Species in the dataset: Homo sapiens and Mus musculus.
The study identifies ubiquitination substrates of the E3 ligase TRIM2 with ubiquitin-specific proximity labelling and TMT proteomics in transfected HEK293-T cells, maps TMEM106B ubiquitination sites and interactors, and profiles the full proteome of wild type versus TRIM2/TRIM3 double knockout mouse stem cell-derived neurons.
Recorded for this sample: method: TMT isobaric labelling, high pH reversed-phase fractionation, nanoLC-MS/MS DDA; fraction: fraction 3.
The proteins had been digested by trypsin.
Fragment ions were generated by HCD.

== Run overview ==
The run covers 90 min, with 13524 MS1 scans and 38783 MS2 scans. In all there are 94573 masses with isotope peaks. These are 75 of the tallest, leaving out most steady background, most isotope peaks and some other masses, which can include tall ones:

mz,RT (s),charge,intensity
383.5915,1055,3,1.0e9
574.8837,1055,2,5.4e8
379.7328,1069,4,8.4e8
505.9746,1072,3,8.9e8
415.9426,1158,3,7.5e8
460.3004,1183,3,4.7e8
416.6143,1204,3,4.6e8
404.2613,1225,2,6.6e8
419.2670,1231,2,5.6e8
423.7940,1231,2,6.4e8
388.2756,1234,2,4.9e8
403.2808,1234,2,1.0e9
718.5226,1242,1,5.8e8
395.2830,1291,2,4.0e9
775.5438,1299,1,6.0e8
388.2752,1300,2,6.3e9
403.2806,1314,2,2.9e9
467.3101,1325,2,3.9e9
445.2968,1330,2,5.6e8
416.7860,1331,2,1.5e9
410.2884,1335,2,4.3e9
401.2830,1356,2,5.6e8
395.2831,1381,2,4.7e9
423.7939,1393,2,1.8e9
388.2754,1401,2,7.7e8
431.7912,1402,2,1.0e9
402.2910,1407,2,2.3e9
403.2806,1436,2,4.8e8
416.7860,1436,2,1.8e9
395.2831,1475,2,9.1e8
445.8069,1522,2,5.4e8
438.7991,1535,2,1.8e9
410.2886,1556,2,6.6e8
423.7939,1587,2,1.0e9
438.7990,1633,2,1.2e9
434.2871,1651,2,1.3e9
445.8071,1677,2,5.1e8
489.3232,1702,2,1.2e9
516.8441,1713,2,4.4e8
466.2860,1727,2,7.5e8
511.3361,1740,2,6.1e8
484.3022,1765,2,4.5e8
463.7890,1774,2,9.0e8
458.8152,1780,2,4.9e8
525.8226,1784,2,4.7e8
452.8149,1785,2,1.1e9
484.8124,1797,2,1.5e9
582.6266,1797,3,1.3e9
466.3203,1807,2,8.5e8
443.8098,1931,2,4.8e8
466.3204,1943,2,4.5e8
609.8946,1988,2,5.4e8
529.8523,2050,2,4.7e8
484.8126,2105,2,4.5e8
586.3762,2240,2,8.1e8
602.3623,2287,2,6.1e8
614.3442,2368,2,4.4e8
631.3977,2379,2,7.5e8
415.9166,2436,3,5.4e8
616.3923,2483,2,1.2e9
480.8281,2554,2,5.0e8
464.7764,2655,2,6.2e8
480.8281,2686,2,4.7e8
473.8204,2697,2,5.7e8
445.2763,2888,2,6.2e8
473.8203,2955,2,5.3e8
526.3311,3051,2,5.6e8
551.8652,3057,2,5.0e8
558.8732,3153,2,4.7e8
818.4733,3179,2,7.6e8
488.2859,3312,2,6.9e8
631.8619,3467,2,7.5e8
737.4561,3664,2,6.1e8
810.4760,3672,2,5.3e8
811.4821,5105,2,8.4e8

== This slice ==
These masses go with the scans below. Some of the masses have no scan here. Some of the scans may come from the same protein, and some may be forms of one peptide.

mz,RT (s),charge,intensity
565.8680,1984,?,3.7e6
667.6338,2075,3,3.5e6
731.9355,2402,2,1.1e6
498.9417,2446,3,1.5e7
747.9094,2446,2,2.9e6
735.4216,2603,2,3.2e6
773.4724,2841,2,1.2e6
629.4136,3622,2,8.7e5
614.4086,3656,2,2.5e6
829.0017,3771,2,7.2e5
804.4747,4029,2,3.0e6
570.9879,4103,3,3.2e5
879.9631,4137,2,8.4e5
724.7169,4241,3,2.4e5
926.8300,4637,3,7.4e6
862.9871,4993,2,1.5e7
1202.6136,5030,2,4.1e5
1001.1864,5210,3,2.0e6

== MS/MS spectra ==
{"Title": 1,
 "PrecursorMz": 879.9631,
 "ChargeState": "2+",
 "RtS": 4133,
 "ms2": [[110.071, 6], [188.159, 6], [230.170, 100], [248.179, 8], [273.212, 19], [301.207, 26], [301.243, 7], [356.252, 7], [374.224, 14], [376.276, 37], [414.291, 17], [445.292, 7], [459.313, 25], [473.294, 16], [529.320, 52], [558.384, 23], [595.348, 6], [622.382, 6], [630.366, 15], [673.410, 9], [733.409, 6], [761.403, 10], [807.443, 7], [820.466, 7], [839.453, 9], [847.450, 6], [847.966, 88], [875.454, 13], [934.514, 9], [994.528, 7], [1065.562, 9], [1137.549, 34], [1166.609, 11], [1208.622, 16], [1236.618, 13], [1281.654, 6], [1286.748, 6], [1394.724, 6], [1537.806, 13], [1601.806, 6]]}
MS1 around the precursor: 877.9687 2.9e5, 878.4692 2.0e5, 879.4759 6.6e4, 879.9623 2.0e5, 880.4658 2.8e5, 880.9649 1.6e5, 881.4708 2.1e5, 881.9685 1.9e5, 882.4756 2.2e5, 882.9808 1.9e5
Top hit: (+229.16)-ALDTMNFDVM(+15.99)K(+229.16)
Reliability: 0.99
From: a variant or close relative of Polyadenylate-binding protein 1 (Pabpc1, P29341)
Peak annotations: y1 = 376.276; y3 = 622.382; b1 = 301.207; b2 = 414.291; b3 = 529.320; b4 = 630.366; b5 = 761.403; b6 = 875.454; b8 = 1137.549; b9 = 1236.618; y2-CH4SO = 459.313; y3-CH4SO = 558.384; y4-CH4SO = 673.410; y7-CH4SO = 1065.562; y8-CH4SO = 1166.609; y10-CH4SO = 1394.724; a1 = 273.212; a5 = 733.409; a6 = 847.450; a9 = 1208.622; p-CH4SO²⁺ = 847.966; cleaved tag = 230.170

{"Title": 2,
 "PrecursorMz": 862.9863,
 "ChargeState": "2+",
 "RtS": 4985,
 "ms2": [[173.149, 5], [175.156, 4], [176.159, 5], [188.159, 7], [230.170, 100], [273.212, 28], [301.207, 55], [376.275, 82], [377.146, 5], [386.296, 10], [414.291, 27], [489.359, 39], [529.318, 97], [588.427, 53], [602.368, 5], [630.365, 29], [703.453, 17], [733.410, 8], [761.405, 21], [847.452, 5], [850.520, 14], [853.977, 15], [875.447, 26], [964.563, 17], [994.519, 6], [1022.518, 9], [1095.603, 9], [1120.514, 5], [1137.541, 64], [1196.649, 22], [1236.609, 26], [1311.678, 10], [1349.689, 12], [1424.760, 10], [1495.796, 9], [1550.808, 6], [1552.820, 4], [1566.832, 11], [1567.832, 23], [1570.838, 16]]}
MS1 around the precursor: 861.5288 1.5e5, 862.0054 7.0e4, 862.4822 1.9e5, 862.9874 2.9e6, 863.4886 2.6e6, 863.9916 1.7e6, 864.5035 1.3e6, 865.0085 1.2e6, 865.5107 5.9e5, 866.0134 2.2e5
Top hit: (+229.16)-ALDTMNFDVIK(+229.16)
Reliability: 0.99
From: Polyadenylate-binding protein 1 (Pabpc1, P29341) (or a close relative)
Peak annotations: y1 = 376.275; y2 = 489.359; y3 = 588.427; y4 = 703.453; y5 = 850.520; y6 = 964.563; y7 = 1095.603; y8 = 1196.649; y9 = 1311.678; y10 = 1424.760; b1 = 301.207; b2 = 414.291; b3 = 529.318; b4 = 630.365; b5 = 761.405; b6 = 875.447; b7 = 1022.518; b8 = 1137.541; b9 = 1236.609; b10 = 1349.689; b8-NH3 = 1120.514; a1 = 273.212; a2 = 386.296; a4 = 602.368; a5 = 733.410; a6 = 847.452; a7 = 994.519; p-H2O²⁺ = 853.977; int NFD = 377.146; cleaved tag = 230.170

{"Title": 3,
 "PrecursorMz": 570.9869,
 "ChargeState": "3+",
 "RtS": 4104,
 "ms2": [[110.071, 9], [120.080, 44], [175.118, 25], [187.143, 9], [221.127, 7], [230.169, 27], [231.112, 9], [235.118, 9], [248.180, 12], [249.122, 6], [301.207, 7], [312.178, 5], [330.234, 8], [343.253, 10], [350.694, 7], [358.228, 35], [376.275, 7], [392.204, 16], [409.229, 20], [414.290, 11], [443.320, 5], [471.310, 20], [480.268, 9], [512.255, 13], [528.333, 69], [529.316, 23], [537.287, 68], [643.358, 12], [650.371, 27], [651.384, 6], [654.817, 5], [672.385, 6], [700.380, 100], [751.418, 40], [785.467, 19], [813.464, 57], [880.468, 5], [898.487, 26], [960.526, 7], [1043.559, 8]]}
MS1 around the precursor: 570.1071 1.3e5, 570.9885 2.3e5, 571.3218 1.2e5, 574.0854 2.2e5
Top hit: (+229.16)-ALDNGLFTLGAPHR
Reliability: 0.99
From: Protein FRG1 (Frg1, P97376)
Peak annotations: y1 = 175.118; y2 = 312.178; y3 = 409.229; y4 = 480.268; y5 = 537.287; y6 = 650.371; y7 = 751.418; y8 = 898.487; b1 = 301.207; b2 = 414.290; b3 = 529.316; b4 = 643.358; b5 = 700.380; b6 = 813.464; b7 = 960.526; y3-NH3 = 392.204; y8-H2O = 880.468; a5 = 672.385; a6 = 785.467; int FT-CO = 221.127; int FT-H2O = 231.112; int PH = 235.118; int FT = 249.122; imm(H) = 110.071; imm(F) = 120.080; cleaved tag = 230.169

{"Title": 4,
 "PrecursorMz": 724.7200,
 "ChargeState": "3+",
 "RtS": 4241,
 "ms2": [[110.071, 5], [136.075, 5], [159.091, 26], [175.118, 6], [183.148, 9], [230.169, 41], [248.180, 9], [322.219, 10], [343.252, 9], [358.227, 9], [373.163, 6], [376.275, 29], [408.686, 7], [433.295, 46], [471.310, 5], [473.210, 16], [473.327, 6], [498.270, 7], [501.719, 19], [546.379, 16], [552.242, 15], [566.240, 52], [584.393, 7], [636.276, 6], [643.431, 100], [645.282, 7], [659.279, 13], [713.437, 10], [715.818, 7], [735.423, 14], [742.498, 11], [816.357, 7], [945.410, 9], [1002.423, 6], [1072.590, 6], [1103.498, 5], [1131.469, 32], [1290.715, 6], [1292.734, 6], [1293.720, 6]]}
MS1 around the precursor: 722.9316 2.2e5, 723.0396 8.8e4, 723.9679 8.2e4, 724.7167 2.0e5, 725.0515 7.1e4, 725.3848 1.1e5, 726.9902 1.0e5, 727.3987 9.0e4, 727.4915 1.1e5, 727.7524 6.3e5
Top hit: (+229.16)-MHC(+57.02)SAEGEWLVPIGK(+229.16)
Reliability: 0.99
From: Ephrin type-A receptor 5 (Epha5, Q60629) (or a close relative)
Peak annotations: y1 = 376.275; y2 = 433.295; y3 = 546.379; y4 = 643.431; y4²⁺ = 322.219; y5 = 742.498; b2 = 498.270; b4²⁺ = 373.163; b5 = 816.357; b5²⁺ = 408.686; b6 = 945.410; b6²⁺ = 473.210; b7 = 1002.423; b7²⁺ = 501.719; b8 = 1131.469; b8²⁺ = 566.240; b9²⁺ = 659.279; b10²⁺ = 715.818; imm(H) = 110.071; imm(W) = 159.091; cleaved tag = 230.169

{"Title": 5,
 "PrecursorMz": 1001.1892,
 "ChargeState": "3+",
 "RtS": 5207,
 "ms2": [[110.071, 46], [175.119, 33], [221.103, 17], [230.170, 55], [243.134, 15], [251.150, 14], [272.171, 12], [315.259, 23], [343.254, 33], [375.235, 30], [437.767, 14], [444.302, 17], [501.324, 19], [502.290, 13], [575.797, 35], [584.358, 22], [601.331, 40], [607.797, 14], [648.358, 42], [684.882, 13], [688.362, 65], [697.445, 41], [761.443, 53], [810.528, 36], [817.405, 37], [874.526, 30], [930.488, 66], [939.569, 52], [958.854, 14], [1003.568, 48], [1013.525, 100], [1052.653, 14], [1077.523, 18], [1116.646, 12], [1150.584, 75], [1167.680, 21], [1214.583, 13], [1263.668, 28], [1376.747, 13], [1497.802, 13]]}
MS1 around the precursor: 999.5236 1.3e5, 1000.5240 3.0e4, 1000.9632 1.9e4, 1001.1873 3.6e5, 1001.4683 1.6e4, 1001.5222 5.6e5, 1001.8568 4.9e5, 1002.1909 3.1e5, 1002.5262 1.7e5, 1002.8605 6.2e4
Top hit: (+229.16)-ITGM(+15.99)LLEIDNSELLHM(+15.99)LESPESLR
Reliability: 0.99
From: Polyadenylate-binding protein 1 (Pabpc1, P29341) (or a close relative)
Peak annotations: y1 = 175.119; y3 = 375.235; y5 = 601.331; y6 = 688.362; y7 = 817.405; y8 = 930.488; y9 = 1077.523; y10 = 1214.583; y10²⁺ = 607.797; b1 = 343.254; b2 = 444.302; b3 = 501.324; b4 = 648.358; b5 = 761.443; b6 = 874.526; b7 = 1003.568; b8 = 1116.646; y9-CH4SO = 1013.525; y10-CH4SO = 1150.584; y10-CH4SO²⁺ = 575.797; y11-CH4SO = 1263.668; y12-CH4SO = 1376.747; b4-CH4SO = 584.358; b5-CH4SO = 697.445; b6-CH4SO = 810.528; b7-CH4SO = 939.569; b8-CH4SO = 1052.653; b9-CH4SO = 1167.680; b12-CH4SO = 1497.802; a1 = 315.259; int LE = 243.134; int LH = 251.150; imm(H) = 110.071; cleaved tag = 230.170

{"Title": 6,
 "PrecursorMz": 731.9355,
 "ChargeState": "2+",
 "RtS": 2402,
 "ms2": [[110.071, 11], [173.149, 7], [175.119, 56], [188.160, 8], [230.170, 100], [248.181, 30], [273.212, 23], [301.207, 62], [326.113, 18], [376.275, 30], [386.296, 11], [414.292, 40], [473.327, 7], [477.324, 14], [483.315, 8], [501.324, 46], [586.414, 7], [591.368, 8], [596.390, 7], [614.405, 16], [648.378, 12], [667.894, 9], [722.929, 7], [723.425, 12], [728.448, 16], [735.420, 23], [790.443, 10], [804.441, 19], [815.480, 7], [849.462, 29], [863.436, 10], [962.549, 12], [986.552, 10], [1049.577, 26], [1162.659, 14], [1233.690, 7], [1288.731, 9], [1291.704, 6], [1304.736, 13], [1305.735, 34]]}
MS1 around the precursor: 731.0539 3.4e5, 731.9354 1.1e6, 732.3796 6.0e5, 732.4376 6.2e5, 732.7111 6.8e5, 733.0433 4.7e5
Top hit: (+229.16)-ALSINSGNTK(+229.16)
Reliability: 0.99
From: Electroneutral sodium bicarbonate exchanger 1 (Slc4a8, Q8JZR6)
Peak annotations: y1 = 376.275; y2 = 477.324; y3 = 591.368; y4 = 648.378; y5 = 735.420; y6 = 849.462; y7 = 962.549; y8 = 1049.577; y9 = 1162.659; b1 = 301.207; b2 = 414.292; b3 = 501.324; b4 = 614.405; b5 = 728.448; b6 = 815.480; b8 = 986.552; b3-H2O = 483.315; b4-H2O = 596.390; a1 = 273.212; a2 = 386.296; a3 = 473.327; a4 = 586.414; p-H2O²⁺ = 722.929; p-NH3²⁺ = 723.425; cleaved tag = 230.170

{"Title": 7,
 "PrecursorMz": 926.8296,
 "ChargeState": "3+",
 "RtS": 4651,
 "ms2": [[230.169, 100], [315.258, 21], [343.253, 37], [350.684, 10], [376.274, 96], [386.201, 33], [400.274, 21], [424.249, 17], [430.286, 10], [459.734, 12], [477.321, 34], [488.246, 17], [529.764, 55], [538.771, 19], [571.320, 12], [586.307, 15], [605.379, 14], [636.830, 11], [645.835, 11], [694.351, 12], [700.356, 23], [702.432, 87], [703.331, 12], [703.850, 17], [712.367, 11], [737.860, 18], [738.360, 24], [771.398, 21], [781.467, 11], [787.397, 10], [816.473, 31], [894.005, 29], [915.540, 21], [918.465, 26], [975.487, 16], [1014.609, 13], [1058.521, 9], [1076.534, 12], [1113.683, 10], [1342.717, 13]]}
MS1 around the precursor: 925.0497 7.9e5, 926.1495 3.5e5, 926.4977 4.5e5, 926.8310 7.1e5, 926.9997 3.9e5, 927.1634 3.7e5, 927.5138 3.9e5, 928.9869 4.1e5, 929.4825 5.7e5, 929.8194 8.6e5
Top hit: no reliable match
Seems to contain ions of: (+229.16)-GHFEAFGTLTDC(+57.02)VVVVNPQTK(+229.16)/3 at m/z 926.50, with y1 = 376.274; b2 = 424.249; y2 = 477.321; b3 = 571.320; y3 = 605.379; y4 = 702.432; b5 = 771.398; y5 = 816.473; y6 = 915.540; b6 = 918.465; b7 = 975.487; y7 = 1014.609; b8 = 1076.534; y8 = 1113.683

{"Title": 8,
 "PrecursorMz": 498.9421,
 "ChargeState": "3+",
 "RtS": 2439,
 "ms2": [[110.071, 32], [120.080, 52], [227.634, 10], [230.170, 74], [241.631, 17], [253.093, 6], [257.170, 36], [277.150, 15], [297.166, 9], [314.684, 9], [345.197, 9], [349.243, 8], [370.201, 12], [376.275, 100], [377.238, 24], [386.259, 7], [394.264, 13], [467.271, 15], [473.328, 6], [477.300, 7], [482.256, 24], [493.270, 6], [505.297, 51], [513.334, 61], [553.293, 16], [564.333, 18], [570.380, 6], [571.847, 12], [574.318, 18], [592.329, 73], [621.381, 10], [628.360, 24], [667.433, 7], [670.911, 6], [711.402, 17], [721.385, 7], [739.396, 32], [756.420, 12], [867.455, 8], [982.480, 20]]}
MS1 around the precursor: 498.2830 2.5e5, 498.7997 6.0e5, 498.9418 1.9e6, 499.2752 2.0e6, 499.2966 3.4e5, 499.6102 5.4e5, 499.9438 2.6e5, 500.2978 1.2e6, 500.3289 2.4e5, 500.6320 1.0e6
Top hit: (+229.16)-FQSFQDHK(+229.16)
Reliability: 0.99
From: Protein FRG1 (Frg1, P97376)
Peak annotations: y1 = 376.275; y2 = 513.334; y2²⁺ = 257.170; y3 = 628.360; y3²⁺ = 314.684; y4 = 756.420; b1 = 377.238; b2 = 505.297; b3 = 592.329; b4 = 739.396; b5 = 867.455; b6 = 982.480; y4-NH3²⁺ = 370.201; b3-H2O = 574.318; b4-H2O = 721.385; a1 = 349.243; a2 = 477.300; a3 = 564.333; a4 = 711.402; p-NH3³⁺ = 493.270; int DH = 253.093; imm(H) = 110.071; imm(F) = 120.080; cleaved tag = 230.170

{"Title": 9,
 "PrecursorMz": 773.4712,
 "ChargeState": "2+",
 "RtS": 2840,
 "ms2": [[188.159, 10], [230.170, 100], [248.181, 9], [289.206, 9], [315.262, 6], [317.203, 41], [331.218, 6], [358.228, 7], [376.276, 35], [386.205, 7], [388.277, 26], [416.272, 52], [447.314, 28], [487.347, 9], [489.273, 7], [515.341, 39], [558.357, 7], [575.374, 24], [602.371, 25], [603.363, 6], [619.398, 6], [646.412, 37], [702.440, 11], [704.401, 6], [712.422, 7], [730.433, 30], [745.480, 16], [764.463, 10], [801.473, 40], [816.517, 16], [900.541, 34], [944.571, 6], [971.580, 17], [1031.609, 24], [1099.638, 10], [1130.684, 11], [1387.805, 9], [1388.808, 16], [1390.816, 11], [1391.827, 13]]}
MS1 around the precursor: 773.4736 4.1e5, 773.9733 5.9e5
Top hit: (+229.16)-SVVSQAVAQAK(+229.16)
Reliability: 0.99
From: Probable JmjC domain-containing histone demethylation protein 2C (Jmjd1c, Q69ZK6)
Peak annotations: y1 = 376.276; y2 = 447.314; y3 = 575.374; y4 = 646.412; y5 = 745.480; y6 = 816.517; y7 = 944.571; y8 = 1031.609; y9 = 1130.684; b1 = 317.203; b2 = 416.272; b3 = 515.341; b4 = 602.371; b5 = 730.433; b6 = 801.473; b7 = 900.541; b8 = 971.580; b9 = 1099.638; b5-H2O = 712.422; a1 = 289.206; a2 = 388.277; a3 = 487.347; a5 = 702.440; p-H2O²⁺ = 764.463; int VSQA = 386.205; cleaved tag = 230.170

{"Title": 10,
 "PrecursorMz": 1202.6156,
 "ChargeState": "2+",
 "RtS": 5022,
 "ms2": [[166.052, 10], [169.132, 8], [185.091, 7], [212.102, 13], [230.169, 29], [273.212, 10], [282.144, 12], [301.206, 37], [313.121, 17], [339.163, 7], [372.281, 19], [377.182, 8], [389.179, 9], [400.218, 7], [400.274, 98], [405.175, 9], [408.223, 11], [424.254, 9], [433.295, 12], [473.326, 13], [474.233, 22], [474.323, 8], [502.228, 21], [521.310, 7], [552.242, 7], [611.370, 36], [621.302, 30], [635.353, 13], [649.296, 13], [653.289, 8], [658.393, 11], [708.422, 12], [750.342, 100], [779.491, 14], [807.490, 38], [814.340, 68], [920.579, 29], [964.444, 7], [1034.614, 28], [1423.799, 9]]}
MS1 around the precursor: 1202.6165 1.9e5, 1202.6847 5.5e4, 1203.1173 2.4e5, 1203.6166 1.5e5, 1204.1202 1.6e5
Top hit: (+229.16)-AVPNPVINPYQPAPPSGYFM(+15.99)
Reliability: 0.99
From: Polyadenylate-binding protein 1 (Pabpc1, P29341)
Peak annotations: y1 = 166.052; y2 = 313.121; y7 = 814.340; b1 = 301.206; b2 = 400.274; b4 = 611.370; b5 = 708.422; b6 = 807.490; b7 = 920.579; b8 = 1034.614; y6-CH4SO = 653.289; y7-CH4SO = 750.342; a1 = 273.212; a2 = 372.281; a6 = 779.491; int PS = 185.091; int PN = 212.102; int PPS = 282.144; int PPSG = 339.163; int PYQ = 389.179; int PSGY = 405.175; int VPNP = 408.223; int NPVI = 424.254; int PPSGY = 502.228; int PNPVI = 521.310; int PSGYF = 552.242; int PNPVIN = 635.353; int PPSGYF = 649.296; cleaved tag = 230.169

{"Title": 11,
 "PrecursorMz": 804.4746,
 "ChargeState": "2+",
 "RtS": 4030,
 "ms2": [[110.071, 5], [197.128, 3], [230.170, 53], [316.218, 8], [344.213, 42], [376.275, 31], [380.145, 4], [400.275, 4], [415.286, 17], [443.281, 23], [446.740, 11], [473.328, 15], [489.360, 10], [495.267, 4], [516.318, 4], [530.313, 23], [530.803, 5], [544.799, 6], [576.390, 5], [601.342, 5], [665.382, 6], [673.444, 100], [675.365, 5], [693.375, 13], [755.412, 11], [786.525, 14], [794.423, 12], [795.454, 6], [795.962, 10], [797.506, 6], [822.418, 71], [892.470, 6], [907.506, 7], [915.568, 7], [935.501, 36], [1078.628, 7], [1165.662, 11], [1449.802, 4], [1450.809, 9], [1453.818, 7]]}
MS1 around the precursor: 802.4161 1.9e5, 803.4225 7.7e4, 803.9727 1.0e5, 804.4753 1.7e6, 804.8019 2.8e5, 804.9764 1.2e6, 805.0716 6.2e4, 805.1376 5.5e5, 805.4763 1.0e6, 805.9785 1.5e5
Top hit: (+229.16)-NVSYEIPSLK(+229.16)
Reliability: 0.99
From: CDK5 regulatory subunit-associated protein 3 (Cdk5rap3, Q99LM2)
Peak annotations: y1 = 376.275; y2 = 489.360; y3 = 576.390; y4 = 673.444; y5 = 786.525; y6 = 915.568; y7 = 1078.628; y8 = 1165.662; b1 = 344.213; b2 = 443.281; b3 = 530.313; b4 = 693.375; b5 = 822.418; b6 = 935.501; b4-H2O = 675.365; a1 = 316.218; a2 = 415.286; a4 = 665.382; a5 = 794.423; a6 = 907.506; p-NH3²⁺ = 795.962; int SYE = 380.145; cleaved tag = 230.170

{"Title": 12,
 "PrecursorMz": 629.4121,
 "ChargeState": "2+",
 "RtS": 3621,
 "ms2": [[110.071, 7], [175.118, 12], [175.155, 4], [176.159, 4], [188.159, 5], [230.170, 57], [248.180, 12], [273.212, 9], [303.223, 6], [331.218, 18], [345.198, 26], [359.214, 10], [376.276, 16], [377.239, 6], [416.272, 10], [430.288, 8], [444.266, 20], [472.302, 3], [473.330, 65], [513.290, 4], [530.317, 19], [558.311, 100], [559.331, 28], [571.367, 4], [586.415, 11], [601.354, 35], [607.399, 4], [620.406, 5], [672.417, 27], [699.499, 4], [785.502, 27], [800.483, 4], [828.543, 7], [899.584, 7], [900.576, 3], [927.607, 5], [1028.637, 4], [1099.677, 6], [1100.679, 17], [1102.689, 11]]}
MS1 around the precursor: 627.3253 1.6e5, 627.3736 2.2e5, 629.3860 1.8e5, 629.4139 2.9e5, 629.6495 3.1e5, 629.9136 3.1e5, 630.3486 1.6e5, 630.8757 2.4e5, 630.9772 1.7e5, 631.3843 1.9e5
Top hit: (+229.16)-TVELLPK(+229.16)
Reliability: 0.99
From: Probable JmjC domain-containing histone demethylation protein 2C (Jmjd1c, Q69ZK6) (or a close relative)
Peak annotations: y1 = 376.276; y2 = 473.330; y3 = 586.415; y4 = 699.499; y5 = 828.543; y6 = 927.607; b1 = 331.218; b2 = 430.288; b3 = 559.331; b4 = 672.417; b5 = 785.502; a1 = 303.223; p-H2O²⁺ = 620.406; cleaved tag = 230.170

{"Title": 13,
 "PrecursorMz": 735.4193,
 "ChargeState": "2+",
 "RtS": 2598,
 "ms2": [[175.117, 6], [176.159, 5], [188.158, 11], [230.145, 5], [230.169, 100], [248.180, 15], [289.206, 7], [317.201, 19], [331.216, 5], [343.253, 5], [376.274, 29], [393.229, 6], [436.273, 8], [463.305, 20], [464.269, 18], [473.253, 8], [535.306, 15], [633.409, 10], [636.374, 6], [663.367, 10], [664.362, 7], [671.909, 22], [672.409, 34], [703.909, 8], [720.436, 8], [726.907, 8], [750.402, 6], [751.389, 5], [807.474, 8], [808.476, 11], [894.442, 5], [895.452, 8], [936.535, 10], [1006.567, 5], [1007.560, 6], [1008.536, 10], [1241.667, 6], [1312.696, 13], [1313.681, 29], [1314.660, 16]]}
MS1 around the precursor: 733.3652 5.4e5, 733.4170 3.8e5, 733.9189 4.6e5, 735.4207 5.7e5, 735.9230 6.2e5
Top hit: (+229.16)-SFAQSSGLSK(+229.16)
Reliability: 0.99
From: Zinc finger protein with KRAB and SCAN domains 3 (Zkscan3, Q91VW9)
Peak annotations: y1 = 376.274; y2 = 463.305; y4 = 633.409; y5 = 720.436; y6 = 807.474; y8 = 1006.567; b1 = 317.201; b2 = 464.269; b3 = 535.306; b4 = 663.367; b5 = 750.402; b7 = 894.442; a1 = 289.206; a2 = 436.273; p-NH3²⁺ = 726.907; cleaved tag = 230.169

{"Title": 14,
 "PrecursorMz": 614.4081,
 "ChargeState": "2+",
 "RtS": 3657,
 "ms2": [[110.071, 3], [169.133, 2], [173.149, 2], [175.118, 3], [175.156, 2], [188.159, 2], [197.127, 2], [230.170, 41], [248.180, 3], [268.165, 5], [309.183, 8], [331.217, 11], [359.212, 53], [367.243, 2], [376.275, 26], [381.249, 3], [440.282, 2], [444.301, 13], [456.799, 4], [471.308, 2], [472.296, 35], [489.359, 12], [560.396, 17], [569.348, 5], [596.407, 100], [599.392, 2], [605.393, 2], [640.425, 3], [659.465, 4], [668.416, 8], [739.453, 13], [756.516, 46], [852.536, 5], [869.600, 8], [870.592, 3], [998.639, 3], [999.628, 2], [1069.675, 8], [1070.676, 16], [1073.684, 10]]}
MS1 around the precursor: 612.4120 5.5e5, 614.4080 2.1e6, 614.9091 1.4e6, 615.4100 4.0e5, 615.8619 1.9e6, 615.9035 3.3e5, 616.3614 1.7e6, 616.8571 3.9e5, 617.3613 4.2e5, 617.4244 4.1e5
Top hit: (+229.16)-ELPVAIK(+229.16)
Reliability: 0.60
Runners-up: (+229.16)-EIPVAIK(+229.16) 0.35
These differ only by I and L, which have the same mass.
From: Ephrin type-A receptor 5 (Epha5, Q60629) (or a close relative)
Peak annotations for the leading candidate: y1 = 376.275; y2 = 489.359; y3 = 560.396; y4 = 659.465; y5 = 756.516; y6 = 869.600; b1 = 359.212; b2 = 472.296; b3 = 569.348; b4 = 668.416; b5 = 739.453; b6 = 852.536; a1 = 331.217; a2 = 444.301; a4 = 640.425; int PV-CO = 169.133; int PV = 197.127; int PVA = 268.165; int LPVA = 381.249; cleaved tag = 230.170

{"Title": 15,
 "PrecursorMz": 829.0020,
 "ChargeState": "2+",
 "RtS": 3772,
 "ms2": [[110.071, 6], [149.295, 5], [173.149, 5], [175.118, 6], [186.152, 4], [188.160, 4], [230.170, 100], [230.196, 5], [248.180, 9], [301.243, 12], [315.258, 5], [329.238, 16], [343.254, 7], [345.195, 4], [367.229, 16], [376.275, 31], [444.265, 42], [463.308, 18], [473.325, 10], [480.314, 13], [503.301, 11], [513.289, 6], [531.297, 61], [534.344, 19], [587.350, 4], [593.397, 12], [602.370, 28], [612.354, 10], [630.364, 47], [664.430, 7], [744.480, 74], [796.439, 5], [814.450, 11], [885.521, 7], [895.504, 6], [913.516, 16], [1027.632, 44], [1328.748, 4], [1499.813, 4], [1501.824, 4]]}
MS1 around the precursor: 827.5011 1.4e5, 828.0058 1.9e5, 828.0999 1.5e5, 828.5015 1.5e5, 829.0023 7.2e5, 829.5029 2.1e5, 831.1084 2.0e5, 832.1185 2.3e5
Top hit: (+229.16)-VDSVPSVPLASK(+229.16)
Reliability: 0.99
From: Probable JmjC domain-containing histone demethylation protein 2C (Jmjd1c, Q69ZK6)
Peak annotations: y1 = 376.275; y2 = 463.308; y3 = 534.344; y5 = 744.480; y8 = 1027.632; y11 = 1328.748; b1 = 329.238; b2 = 444.265; b3 = 531.297; b4 = 630.364; b6 = 814.450; b7 = 913.516; b3-H2O = 513.289; b4-H2O = 612.354; b6-H2O = 796.439; b7-H2O = 895.504; a1 = 301.243; a3 = 503.301; a4 = 602.370; a7 = 885.521; cleaved tag = 230.170

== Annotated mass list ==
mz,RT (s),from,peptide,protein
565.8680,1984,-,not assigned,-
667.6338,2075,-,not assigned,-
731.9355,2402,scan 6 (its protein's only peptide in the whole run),(+229.16)-ALSINSGNTK(+229.16),Slc4a8 (rests on one peptide)
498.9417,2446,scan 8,(+229.16)-FQSFQDHK(+229.16),Frg1
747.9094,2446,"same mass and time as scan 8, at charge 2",(+229.16)-FQSFQDHK(+229.16),Frg1
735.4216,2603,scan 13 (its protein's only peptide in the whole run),(+229.16)-SFAQSSGLSK(+229.16),Zkscan3 (rests on one peptide)
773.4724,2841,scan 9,(+229.16)-SVVSQAVAQAK(+229.16),Jmjd1c
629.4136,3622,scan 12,(+229.16)-TVELLPK(+229.16),Jmjd1c (or a close relative)
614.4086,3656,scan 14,(+229.16)-ELPVAIK(+229.16) (I or L uncertain),Epha5 (or a close relative)
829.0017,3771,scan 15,(+229.16)-VDSVPSVPLASK(+229.16),Jmjd1c
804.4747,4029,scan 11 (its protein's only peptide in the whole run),(+229.16)-NVSYEIPSLK(+229.16),Cdk5rap3 (rests on one peptide)
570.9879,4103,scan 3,(+229.16)-ALDNGLFTLGAPHR,Frg1
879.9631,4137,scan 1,(+229.16)-ALDTMNFDVM(+15.99)K(+229.16),a variant or close relative of Pabpc1
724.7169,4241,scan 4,(+229.16)-MHC(+57.02)SAEGEWLVPIGK(+229.16),Epha5 (or a close relative)
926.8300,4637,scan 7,not assigned,-
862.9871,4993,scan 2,(+229.16)-ALDTMNFDVIK(+229.16),Pabpc1 (or a close relative)
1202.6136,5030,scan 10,(+229.16)-AVPNPVINPYQPAPPSGYFM(+15.99),Pabpc1
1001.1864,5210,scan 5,(+229.16)-ITGM(+15.99)LLEIDNSELLHM(+15.99)LESPESLR,Pabpc1 (or a close relative)

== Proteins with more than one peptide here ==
- Scans 1, 2, 5 and 10: 4 peptides of Polyadenylate-binding protein 1 (Pabpc1, P29341) or of its close relatives.
- Scans 3 and 8: 2 peptides of Protein FRG1 (Frg1, P97376). These scans cover residues 72-85 and 213-220 of its 258 residues.
- Scans 4 and 14: 2 peptides of Ephrin type-A receptor 5 (Epha5, Q60629). These scans cover residues 276-290 and 540-546 of its 876 residues. Each could also come from a close relative.
- Scans 9, 12 and 15: 3 peptides of Probable JmjC domain-containing histone demethylation protein 2C (Jmjd1c, Q69ZK6). These scans cover residues 309-315, 1126-1137 and 1247-1257 of its 2350 residues. 1 of the peptides could also come from a close relative.